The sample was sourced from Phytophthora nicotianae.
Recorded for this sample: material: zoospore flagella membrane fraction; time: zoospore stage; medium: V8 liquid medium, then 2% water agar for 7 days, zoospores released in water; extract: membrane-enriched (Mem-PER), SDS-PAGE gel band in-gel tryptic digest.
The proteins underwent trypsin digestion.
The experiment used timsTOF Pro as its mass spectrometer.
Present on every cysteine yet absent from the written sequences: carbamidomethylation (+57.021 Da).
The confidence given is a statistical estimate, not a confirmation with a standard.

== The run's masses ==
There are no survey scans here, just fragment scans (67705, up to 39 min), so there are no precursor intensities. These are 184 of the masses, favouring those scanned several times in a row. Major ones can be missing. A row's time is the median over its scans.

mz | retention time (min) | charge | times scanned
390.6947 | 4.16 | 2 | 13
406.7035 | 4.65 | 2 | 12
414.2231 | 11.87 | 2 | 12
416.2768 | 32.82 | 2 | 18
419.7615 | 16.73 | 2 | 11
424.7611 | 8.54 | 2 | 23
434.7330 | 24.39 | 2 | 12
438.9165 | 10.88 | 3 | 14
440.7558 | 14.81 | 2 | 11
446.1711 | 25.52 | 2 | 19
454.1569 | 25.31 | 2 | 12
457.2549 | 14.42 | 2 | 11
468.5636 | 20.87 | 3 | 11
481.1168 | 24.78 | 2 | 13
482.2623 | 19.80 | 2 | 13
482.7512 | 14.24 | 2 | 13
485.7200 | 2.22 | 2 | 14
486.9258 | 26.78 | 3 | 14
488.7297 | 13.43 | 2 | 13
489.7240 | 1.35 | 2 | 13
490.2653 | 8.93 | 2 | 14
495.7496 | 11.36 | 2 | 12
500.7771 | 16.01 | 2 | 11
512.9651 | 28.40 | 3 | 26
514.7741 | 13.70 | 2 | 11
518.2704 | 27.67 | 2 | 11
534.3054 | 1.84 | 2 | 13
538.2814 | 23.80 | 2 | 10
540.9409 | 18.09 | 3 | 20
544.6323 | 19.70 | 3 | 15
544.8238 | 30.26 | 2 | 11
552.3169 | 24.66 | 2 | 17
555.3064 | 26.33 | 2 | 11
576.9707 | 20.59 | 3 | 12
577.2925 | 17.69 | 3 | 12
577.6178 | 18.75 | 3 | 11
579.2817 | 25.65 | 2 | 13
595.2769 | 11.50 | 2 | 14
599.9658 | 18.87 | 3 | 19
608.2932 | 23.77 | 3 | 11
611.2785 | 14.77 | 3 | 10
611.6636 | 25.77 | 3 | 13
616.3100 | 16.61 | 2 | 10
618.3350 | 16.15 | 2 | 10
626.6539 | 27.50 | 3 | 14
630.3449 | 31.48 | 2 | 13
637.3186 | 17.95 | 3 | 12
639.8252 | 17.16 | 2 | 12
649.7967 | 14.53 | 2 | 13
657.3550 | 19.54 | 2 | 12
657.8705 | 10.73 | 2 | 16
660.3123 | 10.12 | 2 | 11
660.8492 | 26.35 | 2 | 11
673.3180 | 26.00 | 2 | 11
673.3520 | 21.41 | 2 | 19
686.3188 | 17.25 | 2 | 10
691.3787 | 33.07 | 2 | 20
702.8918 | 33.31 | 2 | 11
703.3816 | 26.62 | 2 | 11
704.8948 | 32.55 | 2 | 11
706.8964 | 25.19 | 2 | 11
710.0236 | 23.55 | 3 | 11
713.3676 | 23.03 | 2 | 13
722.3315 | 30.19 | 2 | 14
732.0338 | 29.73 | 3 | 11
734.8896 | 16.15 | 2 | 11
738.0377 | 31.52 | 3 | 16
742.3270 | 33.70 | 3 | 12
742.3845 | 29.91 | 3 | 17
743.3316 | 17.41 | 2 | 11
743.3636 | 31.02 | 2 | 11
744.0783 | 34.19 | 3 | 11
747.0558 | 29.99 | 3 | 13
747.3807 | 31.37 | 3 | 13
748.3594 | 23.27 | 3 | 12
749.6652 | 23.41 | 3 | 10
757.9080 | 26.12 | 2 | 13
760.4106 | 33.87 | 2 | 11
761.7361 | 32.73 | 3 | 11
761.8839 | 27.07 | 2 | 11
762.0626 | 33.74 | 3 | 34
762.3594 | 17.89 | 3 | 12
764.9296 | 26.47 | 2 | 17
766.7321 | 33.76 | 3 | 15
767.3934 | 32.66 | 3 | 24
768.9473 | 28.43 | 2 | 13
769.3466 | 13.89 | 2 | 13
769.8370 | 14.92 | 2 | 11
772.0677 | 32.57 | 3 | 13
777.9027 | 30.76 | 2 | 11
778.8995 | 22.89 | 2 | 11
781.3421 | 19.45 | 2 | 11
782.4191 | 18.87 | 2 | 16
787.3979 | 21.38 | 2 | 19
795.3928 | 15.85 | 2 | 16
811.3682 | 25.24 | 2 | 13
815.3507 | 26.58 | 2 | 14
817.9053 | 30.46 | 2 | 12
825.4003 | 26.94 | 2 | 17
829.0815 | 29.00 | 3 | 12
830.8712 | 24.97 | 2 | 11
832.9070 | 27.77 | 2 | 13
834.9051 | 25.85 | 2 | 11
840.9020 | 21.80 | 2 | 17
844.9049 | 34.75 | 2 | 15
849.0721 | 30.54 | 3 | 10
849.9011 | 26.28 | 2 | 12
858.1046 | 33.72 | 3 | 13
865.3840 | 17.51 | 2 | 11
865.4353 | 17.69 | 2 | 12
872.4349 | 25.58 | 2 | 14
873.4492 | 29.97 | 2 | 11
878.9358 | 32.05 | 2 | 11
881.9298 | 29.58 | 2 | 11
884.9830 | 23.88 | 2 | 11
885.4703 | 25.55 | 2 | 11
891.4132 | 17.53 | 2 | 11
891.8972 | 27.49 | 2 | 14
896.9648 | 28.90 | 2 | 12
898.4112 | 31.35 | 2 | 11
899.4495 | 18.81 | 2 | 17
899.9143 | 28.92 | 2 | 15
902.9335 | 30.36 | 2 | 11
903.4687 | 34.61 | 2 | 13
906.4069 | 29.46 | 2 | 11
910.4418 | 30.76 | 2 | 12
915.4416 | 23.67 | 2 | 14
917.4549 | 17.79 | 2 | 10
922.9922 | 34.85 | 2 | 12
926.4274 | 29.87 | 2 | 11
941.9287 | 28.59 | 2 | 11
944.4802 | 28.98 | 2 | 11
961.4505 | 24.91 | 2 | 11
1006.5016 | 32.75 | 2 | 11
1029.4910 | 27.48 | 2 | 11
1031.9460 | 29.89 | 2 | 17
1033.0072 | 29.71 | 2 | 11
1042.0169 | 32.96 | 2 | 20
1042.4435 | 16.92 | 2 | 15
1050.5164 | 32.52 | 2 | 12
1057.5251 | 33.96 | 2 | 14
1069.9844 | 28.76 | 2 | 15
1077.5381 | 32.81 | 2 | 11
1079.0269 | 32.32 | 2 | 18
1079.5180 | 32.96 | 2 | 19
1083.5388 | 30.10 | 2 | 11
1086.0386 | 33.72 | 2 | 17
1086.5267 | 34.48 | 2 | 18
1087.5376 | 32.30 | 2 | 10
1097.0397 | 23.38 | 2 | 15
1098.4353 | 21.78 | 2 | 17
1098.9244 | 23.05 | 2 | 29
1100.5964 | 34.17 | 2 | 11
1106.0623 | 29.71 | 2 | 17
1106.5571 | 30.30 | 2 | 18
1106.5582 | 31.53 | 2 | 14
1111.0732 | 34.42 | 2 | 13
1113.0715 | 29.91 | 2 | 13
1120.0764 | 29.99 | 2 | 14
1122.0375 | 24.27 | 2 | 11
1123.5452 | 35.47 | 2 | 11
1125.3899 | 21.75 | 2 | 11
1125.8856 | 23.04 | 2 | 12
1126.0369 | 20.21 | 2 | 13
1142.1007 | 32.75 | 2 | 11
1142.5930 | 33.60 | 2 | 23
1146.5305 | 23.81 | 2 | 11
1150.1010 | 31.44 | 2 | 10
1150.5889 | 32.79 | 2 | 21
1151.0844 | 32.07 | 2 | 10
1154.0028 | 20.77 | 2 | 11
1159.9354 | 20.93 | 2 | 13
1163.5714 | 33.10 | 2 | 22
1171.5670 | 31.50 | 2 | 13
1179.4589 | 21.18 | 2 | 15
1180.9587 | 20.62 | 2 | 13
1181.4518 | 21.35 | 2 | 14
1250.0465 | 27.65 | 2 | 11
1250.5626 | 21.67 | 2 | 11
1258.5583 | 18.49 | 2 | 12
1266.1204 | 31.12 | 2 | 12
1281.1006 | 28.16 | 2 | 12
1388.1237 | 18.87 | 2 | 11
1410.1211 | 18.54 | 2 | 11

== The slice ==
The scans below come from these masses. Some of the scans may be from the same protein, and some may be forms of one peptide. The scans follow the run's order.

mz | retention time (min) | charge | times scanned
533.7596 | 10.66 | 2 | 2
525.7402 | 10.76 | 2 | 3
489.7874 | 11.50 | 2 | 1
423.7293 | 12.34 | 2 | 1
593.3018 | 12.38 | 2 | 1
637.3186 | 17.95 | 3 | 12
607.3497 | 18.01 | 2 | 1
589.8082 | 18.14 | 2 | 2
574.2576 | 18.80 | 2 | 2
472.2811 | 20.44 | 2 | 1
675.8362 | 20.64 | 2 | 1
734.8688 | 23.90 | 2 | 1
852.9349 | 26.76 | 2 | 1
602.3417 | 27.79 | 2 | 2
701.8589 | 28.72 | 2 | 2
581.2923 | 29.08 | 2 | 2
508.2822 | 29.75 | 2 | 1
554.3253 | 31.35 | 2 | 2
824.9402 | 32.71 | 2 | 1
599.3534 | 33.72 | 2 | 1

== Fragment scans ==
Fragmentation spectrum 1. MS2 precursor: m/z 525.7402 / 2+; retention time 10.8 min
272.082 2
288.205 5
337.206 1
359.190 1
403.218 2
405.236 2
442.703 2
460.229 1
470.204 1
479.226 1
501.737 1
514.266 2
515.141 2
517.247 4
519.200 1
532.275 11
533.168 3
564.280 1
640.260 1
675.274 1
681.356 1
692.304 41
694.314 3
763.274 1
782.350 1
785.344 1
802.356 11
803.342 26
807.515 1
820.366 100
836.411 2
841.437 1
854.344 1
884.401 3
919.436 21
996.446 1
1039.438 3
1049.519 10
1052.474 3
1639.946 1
Putative IDs:
1. MVQCEDLR [99%]
Source protein: MalT-like TPR region domain-containing protein (L917_20453, W2K2Y7)
Fragment matches:
mz,ion
820.37,y6
692.30,y5
803.34,y6-NH3
919.44,y7
802.36,y6-H2O
532.28,y4
288.21,y2
533.17,int(QCED)
514.27,y4-H2O
519.20,b4
763.27,b6
675.27,y5-NH3

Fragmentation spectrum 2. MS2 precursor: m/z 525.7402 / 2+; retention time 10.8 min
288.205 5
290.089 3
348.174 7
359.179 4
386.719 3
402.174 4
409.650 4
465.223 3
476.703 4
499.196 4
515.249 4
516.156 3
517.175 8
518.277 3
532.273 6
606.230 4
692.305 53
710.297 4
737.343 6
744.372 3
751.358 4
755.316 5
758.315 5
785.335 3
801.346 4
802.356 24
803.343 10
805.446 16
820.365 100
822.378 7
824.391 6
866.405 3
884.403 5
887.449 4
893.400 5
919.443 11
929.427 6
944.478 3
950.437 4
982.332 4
Same precursor as scan 1 and at about the same time. The peaks in common include that scan's y2, y4, y5, y6 and y7.
Putative IDs:
1. MVQCEDLR [99%]
Source protein: MalT-like TPR region domain-containing protein (L917_20453, W2K2Y7)
Fragment matches:
mz,ion
820.37,y6
692.31,y5
802.36,y6-H2O
919.44,y7
803.34,y6-NH3
532.27,y4
288.21,y2
402.17,y6-NH3^2
359.18,b3
515.25,y4-NH3

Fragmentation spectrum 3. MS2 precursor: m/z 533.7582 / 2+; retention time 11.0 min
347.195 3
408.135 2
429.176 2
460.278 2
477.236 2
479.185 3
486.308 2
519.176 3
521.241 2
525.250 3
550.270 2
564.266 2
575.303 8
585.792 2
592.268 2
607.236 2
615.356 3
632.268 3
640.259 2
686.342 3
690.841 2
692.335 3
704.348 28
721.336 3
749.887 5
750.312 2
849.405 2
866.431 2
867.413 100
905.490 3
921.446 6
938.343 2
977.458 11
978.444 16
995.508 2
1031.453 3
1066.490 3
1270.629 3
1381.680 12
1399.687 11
Putative IDs:
1. AQYEDIAQ[+0.9840]K [98%]
Fragment matches:
mz,ion
867.41,y7
704.35,y6
978.44,y8-NH3
977.46,y8-H2O
575.30,y5
525.25,precursor-NH3^2
347.20,y3
686.34,y6-H2O
607.24,b5
460.28,y4
849.41,y7-H2O

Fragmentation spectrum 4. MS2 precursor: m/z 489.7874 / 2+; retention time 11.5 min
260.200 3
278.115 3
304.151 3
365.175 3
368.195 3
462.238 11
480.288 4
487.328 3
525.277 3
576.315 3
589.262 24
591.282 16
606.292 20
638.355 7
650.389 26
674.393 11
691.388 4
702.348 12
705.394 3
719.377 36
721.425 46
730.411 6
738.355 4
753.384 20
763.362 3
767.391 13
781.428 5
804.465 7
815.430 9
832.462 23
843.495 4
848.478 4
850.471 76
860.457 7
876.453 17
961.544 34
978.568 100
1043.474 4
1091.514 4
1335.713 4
Putative IDs:
1. KEAYNLLK [99%]
Source protein: MalT-like TPR region domain-containing protein (L917_20453, W2K2Y7)
Fragment matches:
mz,ion
978.57,precursor
850.47,y7
721.43,y6
719.38,b6
650.39,y5
589.26,b5-NH3
832.46,b7
606.29,b5
702.35,b6-NH3
462.24,int(AYNL)
815.43,b7-NH3
804.47,a7
278.12,int(YN)
260.20,y2
487.33,y4

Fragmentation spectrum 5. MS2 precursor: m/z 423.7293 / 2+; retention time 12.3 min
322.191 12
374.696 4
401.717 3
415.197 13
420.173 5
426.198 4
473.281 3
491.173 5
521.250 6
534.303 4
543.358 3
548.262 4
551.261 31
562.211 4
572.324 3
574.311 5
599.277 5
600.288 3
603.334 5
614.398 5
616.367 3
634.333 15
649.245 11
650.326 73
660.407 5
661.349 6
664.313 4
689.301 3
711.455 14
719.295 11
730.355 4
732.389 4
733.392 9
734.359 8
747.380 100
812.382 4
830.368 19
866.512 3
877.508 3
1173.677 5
Putative IDs:
1. VPVNDFR [70%]
2. another sequence or form [30%]
Source protein: Coatomer subunit gamma (L916_06883, W2J9L9), if the peptide is right
Fragment matches:
mz,ion
747.38,y6
650.33,y5
551.26,y4
322.19,y2
426.20,int(PVND)
730.36,y6-NH3

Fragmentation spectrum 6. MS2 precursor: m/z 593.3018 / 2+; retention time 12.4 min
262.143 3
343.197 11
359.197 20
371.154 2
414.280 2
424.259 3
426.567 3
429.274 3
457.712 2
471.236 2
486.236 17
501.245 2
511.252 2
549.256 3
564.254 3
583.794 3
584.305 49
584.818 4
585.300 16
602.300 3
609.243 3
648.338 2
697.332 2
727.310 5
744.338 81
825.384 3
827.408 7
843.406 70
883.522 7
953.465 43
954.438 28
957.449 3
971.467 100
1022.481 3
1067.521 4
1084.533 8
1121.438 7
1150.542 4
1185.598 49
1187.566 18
Putative IDs:
1. TLQVCPQPDK [99%]
Source protein: Saposin B-type domain-containing protein (AM587_10017649, A0A0W8C7D6)
Fragment matches:
mz,ion
971.47,y8
744.34,y6
843.41,y7
1185.60,precursor
584.31,y5
953.47,y8-H2O
954.44,y8-NH3
359.20,y3
486.24,y8^2
343.20,b3
827.41,b7
727.31,y6-NH3
1067.52,y9-NH3
602.30,b5
262.14,y2
424.26,b4-H2O

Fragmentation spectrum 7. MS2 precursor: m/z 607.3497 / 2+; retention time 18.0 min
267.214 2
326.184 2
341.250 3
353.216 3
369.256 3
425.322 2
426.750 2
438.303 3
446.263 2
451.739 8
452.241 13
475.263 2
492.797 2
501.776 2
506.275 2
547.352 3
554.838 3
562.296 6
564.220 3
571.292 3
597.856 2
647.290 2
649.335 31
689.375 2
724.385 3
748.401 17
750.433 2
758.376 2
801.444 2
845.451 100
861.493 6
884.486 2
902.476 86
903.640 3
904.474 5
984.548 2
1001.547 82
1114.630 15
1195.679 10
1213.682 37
Putative IDs:
1. VLVGPVSSNVSR [99%]
Source protein: WLGC domain-containing protein (L914_01589, W2P2C1)
Fragment matches:
mz,ion
845.45,y8
902.48,y9
1001.55,y10
649.34,y6
748.40,y7
1114.63,y11
451.74,y9^2
562.30,y5
369.26,b4
547.35,b6-H2O
475.26,y4

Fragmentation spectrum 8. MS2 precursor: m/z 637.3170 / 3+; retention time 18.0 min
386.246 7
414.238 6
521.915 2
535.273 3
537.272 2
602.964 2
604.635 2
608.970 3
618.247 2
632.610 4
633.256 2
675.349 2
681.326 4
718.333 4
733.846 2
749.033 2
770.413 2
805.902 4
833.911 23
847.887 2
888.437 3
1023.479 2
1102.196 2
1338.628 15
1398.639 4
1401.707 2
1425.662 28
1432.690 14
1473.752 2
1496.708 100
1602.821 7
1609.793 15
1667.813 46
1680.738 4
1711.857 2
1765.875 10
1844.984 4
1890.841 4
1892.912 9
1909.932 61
Putative IDs: unassigned

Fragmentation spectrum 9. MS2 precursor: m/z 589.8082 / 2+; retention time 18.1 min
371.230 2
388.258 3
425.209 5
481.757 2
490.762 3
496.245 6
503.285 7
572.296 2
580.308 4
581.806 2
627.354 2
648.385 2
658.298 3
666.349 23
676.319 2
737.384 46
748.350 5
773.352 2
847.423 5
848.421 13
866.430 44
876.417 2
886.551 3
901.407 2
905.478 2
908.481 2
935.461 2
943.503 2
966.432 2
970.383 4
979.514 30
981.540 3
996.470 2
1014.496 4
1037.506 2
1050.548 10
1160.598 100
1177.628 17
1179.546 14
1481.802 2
Putative IDs:
1. QAIEAYDQLK [99%]
Source protein: MalT-like TPR region domain-containing protein (L917_20453, W2K2Y7)
Fragment matches:
mz,ion
737.38,y6
866.43,y7
979.51,y8
666.35,y5
848.42,y7-H2O
1050.55,y9
503.29,y4
496.25,b5-NH3
425.21,b4-NH3
1014.50,b9-H2O
388.26,y3
371.23,y3-NH3
901.41,b8-H2O
773.35,b7-H2O

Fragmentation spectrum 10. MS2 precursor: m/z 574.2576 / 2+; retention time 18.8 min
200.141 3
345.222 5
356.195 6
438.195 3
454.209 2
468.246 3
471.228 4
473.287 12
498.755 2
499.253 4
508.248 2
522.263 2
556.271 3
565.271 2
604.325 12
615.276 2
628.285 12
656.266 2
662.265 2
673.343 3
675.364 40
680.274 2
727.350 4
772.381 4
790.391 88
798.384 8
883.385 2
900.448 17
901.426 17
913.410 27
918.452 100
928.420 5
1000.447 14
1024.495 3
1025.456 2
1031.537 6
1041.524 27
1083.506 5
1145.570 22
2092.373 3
Putative IDs:
1. FSDAVCFSSK [90%]
Source protein: Anamorsin homolog (L914_06456, W2J8T5)
Fragment matches:
mz,ion
913.41,y8
1000.45,y9
628.29,y5
798.38,y7
727.35,y6
468.25,y4
680.27,b6
662.27,b6-H2O
Likely also present: NLQDAMQVAR (2+), giving b3 356.20, y4 473.29, y5 604.33, y6 675.36, y7 790.39, y8 918.45, y9 1031.54

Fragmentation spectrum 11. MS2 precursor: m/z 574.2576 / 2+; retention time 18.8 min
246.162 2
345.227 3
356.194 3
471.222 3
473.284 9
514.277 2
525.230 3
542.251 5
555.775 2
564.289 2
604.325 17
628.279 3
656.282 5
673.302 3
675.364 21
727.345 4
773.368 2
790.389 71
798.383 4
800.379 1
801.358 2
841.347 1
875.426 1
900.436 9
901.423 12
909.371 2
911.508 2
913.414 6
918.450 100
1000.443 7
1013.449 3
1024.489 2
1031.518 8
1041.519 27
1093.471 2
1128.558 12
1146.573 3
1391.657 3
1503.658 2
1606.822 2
The same precursor as scan 10 and at about the same time. Recurring here: that scan's y5, y6, y7, y8 and y9.
Putative IDs:
1. FSDAVCFSSK [90%]
Source protein: Anamorsin homolog (L914_06456, W2J8T5)
Fragment matches:
mz,ion
1000.44,y9
913.41,y8
798.38,y7
727.35,y6
628.28,y5
Likely also present: NLQDAMQVAR (2+), giving y3 345.23, b3 356.19, b4 471.22, y4 473.28, y5 604.33, b6 673.30, y6 675.36, y7 790.39, b7 801.36, y8 918.45

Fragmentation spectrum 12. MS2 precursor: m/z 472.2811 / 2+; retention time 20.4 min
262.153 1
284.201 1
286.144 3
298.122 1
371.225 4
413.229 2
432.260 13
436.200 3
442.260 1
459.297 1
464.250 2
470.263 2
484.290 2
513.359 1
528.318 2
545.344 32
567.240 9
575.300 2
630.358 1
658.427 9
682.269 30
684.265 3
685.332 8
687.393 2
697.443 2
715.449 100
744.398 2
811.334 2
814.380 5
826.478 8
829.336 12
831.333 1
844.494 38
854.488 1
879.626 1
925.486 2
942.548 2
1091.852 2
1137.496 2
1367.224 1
Putative IDs:
1. VEGILAVSR [99%]
Source protein: PPM-type phosphatase domain-containing protein (L914_20866, W2JZD5)
Fragment matches:
mz,ion
715.45,y7
844.49,y8
545.34,y5
432.26,y4
658.43,y6
826.48,y8-H2O
286.14,b3
697.44,y7-H2O
528.32,y5-NH3
262.15,y2
284.20,int(GIL)
Likely also present: LFDMTCR (2+), giving y3 436.20, y4 567.24, y5 682.27, y6 829.34

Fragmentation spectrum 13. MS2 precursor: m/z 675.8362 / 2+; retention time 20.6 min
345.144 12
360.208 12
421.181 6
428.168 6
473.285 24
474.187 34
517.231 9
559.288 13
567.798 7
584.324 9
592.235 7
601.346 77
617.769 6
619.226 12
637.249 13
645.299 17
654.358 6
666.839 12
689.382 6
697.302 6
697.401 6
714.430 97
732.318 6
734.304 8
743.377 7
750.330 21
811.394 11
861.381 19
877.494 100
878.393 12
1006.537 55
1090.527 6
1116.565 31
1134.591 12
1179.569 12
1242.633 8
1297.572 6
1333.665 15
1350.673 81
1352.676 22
Putative IDs:
1. TDQEYLQIANR [99%]
Source protein: PPM-type phosphatase domain-containing protein (L914_20866, W2JZD5)
Fragment matches:
mz,ion
877.49,y7
714.43,y6
1350.67,precursor
601.35,y5
1006.54,y8
474.19,b4
473.29,y4
750.33,b6
637.25,b5
559.29,y9-NH3^2
878.39,b7
1134.59,y9
345.14,b3
666.84,precursor-H2O^2
584.32,y5-NH3
567.80,y9^2
732.32,b6-H2O
697.40,y6-NH3

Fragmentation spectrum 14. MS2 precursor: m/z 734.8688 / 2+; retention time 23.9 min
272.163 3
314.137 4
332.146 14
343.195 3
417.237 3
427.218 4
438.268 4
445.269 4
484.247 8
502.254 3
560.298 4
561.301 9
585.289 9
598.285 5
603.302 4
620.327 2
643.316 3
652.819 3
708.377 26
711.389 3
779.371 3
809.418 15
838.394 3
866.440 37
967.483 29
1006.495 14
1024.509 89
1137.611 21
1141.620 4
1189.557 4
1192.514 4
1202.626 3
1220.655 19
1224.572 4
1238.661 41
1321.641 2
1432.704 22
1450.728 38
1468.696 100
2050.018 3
Putative IDs:
1. TETIGTGTFDTVAR [99%]
Source protein: WLGC domain-containing protein (L914_01589, W2P2C1)
Fragment matches:
mz,ion
1024.51,y10
866.44,y8
967.48,y9
708.38,y6
809.42,y7
332.15,b3
1006.50,y10-H2O
561.30,y5
585.29,b6-H2O
484.25,y9^2
560.30,y11-H2O^2
603.30,b6
427.22,b4-H2O
314.14,b3-H2O
502.25,b5
272.16,int(TIG)

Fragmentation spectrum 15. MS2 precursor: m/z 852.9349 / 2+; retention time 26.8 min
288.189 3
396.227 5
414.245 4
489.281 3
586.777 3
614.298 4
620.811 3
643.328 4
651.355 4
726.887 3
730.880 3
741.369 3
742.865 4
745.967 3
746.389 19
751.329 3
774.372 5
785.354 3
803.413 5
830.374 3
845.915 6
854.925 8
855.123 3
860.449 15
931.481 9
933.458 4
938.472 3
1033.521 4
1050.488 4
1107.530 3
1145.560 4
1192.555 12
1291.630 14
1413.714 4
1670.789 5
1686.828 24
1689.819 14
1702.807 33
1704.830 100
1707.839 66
Putative IDs:
1. VNTVVCTAGGWAGGSIR [99%]
Source protein: Dihydropteridine reductase (L915_13795, W2GBW7)
Fragment matches:
mz,ion
746.39,y7
860.45,y9
1291.63,y13
1192.56,y12
931.48,y10
396.23,b4-H2O
774.37,b7
803.41,y8
414.25,y4-H2O
1145.56,b11
489.28,y5

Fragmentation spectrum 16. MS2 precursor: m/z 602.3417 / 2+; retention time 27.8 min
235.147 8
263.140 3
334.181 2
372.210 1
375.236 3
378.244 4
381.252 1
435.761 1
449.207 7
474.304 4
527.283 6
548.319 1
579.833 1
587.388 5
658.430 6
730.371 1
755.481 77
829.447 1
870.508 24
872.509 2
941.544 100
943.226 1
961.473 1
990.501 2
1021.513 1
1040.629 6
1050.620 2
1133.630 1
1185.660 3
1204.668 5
Putative IDs:
1. YVADPALVISR [99%]
Source protein: WLGC domain-containing protein (L914_01589, W2P2C1)
Fragment matches:
mz,ion
941.54,y9
755.48,y7
870.51,y8
235.15,a2
449.21,b4
658.43,y6
1040.63,y10
587.39,y5
474.30,y4
378.24,y7^2
263.14,b2
375.24,y3
334.18,b3
435.76,y8^2
381.25,int(PALV)
829.45,b8
730.37,b7

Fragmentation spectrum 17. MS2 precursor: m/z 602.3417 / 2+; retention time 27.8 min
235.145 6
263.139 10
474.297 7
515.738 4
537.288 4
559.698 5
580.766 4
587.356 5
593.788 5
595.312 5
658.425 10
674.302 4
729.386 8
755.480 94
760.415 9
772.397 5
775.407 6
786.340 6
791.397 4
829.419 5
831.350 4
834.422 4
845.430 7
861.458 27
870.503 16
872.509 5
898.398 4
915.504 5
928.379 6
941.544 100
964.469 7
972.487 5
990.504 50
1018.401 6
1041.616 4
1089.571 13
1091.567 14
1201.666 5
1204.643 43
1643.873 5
Same precursor as scan 16 and at about the same time. Shared peaks include scan 16's b2, y4, y6, y7, y8 and y9.
Putative IDs:
1. YVADPALVISR [99%]
Source protein: WLGC domain-containing protein (L914_01589, W2P2C1)
Fragment matches:
mz,ion
941.54,y9
755.48,y7
870.50,y8
658.43,y6
263.14,b2
474.30,y4
235.15,a2

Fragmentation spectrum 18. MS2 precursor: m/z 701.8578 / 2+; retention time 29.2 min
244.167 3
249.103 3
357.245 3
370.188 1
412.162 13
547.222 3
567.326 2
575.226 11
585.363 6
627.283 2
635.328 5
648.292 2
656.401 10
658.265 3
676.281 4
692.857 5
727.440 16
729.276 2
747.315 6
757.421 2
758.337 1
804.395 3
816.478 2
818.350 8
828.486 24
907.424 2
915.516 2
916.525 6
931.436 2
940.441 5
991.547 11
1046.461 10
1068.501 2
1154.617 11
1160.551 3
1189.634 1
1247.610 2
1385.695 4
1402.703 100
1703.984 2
Putative IDs:
1. [-17.0265]-QHYYTAALDLPK [99%]
Source protein: WLGC domain-containing protein (L914_01589, W2P2C1)
Fragment matches:
mz,ion
1402.70,precursor
828.49,y8
727.44,y7
412.16,b3
991.55,y9
1154.62,y10
575.23,b4
656.40,y6
1046.46,b9
818.35,b7
747.32,b6
585.36,y5
692.86,precursor-H2O^2
676.28,b5
244.17,y2
658.27,b5-H2O
357.25,y3
249.10,b2
931.44,b8

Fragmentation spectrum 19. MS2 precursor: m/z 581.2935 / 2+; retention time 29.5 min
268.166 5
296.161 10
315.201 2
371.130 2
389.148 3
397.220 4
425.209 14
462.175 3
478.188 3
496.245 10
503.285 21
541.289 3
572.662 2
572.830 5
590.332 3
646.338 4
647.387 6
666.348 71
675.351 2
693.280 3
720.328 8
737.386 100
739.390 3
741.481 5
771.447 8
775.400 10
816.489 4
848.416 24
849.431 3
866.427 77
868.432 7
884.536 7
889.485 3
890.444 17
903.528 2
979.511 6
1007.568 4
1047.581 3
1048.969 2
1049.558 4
Relative to scan 9, the neutral mass is about 17.03 Da lighter. Shared peaks include that scan's y4, y5, y6, y7 and y8.
Putative IDs:
1. [-17.0265]-QAIEAYDQLK [99%]
Source protein: MalT-like TPR region domain-containing protein (L917_20453, W2K2Y7)
Fragment matches:
mz,ion
737.39,y6
866.43,y7
666.35,y5
848.42,y7-H2O
503.29,y4
425.21,b4
496.25,b5
296.16,b3
979.51,y8
268.17,a3

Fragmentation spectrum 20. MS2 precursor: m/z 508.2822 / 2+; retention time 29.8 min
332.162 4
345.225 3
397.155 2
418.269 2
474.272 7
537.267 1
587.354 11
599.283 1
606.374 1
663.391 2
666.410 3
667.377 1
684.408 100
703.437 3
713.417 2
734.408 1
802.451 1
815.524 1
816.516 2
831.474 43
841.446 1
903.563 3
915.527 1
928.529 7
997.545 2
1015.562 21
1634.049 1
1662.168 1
Putative IDs:
1. SPFPLEGLR [99%]
Source protein: non-specific serine/threonine protein kinase (L917_10181, W2L3P3)
Fragment matches:
mz,ion
684.41,y6
831.47,y7
1015.56,precursor
587.35,y5
928.53,y8
474.27,y4
332.16,b3
345.23,y3
667.38,y6-NH3
841.45,b8

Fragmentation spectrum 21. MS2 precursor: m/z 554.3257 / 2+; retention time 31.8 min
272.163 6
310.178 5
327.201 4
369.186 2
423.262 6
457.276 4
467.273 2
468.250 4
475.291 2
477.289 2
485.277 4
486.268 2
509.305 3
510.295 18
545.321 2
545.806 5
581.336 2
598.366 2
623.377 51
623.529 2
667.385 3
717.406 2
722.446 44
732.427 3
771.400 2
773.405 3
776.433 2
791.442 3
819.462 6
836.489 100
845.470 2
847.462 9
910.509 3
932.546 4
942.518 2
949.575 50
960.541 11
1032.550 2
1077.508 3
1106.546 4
Putative IDs:
1. SALNVLSLYK [99%]
Source protein: WLGC domain-containing protein (L914_01589, W2P2C1)
Fragment matches:
mz,ion
836.49,y7
623.38,y5
949.58,y8
722.45,y6
510.30,y4
423.26,y3
272.16,b3
819.46,y7-NH3
310.18,y2
545.81,precursor-NH3^2
932.55,y8-NH3
468.25,b5-NH3
485.28,b5
457.28,a5
667.39,b7-H2O
545.32,precursor-H2O^2
598.37,b6
581.34,b6-NH3
475.29,y8^2

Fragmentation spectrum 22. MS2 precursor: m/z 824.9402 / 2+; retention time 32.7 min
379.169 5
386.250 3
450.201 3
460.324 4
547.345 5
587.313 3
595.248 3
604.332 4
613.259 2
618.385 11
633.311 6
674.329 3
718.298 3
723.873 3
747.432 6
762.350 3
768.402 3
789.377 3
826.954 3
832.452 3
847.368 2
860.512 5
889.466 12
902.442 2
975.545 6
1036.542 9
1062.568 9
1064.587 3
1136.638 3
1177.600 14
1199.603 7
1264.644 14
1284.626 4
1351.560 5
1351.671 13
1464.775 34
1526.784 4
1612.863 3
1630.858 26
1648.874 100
Putative IDs:
1. LALSSDSDLEASILSK [99%]
Source protein: MalT-like TPR region domain-containing protein (L917_20453, W2K2Y7)
Fragment matches:
mz,ion
1648.87,precursor
1464.78,y14
1177.60,y11
1264.64,y12
1351.67,y13
618.39,y6
1062.57,y10
747.43,y7
975.55,y9
860.51,y8
547.35,y5
460.32,y4
1284.63,b13-H2O
768.40,y15^2
723.87,y14-H2O^2
789.38,b8
587.31,b6
674.33,b7
902.44,b9
Likely also present: GGYTAYFGDLGVDSVK (2+), giving b5 450.20, y6 604.33, y8 832.45, y9 889.47, y10 1036.54, y11 1199.60

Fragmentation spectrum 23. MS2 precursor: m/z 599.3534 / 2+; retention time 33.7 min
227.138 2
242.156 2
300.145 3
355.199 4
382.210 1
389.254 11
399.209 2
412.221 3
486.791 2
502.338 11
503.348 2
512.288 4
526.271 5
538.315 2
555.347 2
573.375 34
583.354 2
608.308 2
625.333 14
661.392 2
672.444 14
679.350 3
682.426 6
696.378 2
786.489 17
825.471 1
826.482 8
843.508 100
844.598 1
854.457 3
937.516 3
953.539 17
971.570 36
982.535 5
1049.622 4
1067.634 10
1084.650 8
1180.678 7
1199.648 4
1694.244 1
Putative IDs:
1. [+42.0106]-ALQGNVAILTR [99%]
Source protein: Anamorsin homolog (L914_06456, W2J8T5)
Fragment matches:
mz,ion
843.51,y8
971.57,y9
573.38,y5
786.49,y7
672.44,y6
625.33,b6
502.34,y4
389.25,y3
1067.63,y10-NH3
1084.65,y10
826.48,y8-NH3
526.27,b5
355.20,b3
412.22,b4
679.35,b7-NH3
696.38,b7
227.14,b2
608.31,b6-NH3

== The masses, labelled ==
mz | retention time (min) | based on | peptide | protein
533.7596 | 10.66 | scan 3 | AQYEDIAQ[+0.9840]K | -
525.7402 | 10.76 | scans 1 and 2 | MVQCEDLR | MalT-like TPR region domain-containing protein (W2K2Y7)
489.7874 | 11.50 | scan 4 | KEAYNLLK | MalT-like TPR region domain-containing protein (W2K2Y7)
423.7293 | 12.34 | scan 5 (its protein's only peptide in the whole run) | VPVNDFR (uncertain) | Coatomer subunit gamma (W2J9L9), if the peptide is right (rests on one peptide)
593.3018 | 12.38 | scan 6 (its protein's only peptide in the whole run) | TLQVCPQPDK | Saposin B-type domain-containing protein (A0A0W8C7D6) (rests on one peptide)
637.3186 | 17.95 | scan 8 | not assigned | -
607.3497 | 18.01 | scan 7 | VLVGPVSSNVSR | WLGC domain-containing protein (W2P2C1)
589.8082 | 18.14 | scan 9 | QAIEAYDQLK | MalT-like TPR region domain-containing protein (W2K2Y7)
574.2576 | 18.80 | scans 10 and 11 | FSDAVCFSSK | Anamorsin homolog (W2J8T5)
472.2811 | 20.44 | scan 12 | VEGILAVSR | PPM-type phosphatase domain-containing protein (W2JZD5)
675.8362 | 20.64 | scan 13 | TDQEYLQIANR | PPM-type phosphatase domain-containing protein (W2JZD5)
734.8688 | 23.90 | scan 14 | TETIGTGTFDTVAR | WLGC domain-containing protein (W2P2C1)
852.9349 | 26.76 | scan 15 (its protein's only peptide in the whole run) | VNTVVCTAGGWAGGSIR | Dihydropteridine reductase (W2GBW7) (rests on one peptide)
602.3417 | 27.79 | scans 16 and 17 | YVADPALVISR | WLGC domain-containing protein (W2P2C1)
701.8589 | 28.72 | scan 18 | [-17.0265]-QHYYTAALDLPK | WLGC domain-containing protein (W2P2C1)
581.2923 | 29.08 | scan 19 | [-17.0265]-QAIEAYDQLK | MalT-like TPR region domain-containing protein (W2K2Y7)
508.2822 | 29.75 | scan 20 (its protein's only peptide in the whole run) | SPFPLEGLR | non-specific serine/threonine protein kinase (W2L3P3) (rests on one peptide)
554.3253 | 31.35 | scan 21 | SALNVLSLYK | WLGC domain-containing protein (W2P2C1)
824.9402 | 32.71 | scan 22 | LALSSDSDLEASILSK | MalT-like TPR region domain-containing protein (W2K2Y7)
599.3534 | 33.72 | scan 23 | [+42.0106]-ALQGNVAILTR | Anamorsin homolog (W2J8T5)

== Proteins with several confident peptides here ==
- Scans 1, 2, 4, 9, 19 and 22: 4 peptides of MalT-like TPR region domain-containing protein (L917_20453, W2K2Y7). These scans cover residues 106-113, 179-186, 212-221 and 224-239 of its 319 residues.
- Scans 7, 14, 16, 17, 18 and 21: 5 peptides of WLGC domain-containing protein (L914_01589, W2P2C1). These scans cover residues 224-235, 277-287, 323-336, 366-375 and 398-409 of its 809 residues.
- Scans 10, 11 and 23: 2 peptides of Anamorsin homolog (L914_06456, W2J8T5). These scans cover residues 2-12 and 129-138 of its 276 residues.
- Scans 12 and 13: 2 peptides of PPM-type phosphatase domain-containing protein (L914_20866, W2JZD5). These scans cover residues 140-150 and 221-229 of its 323 residues.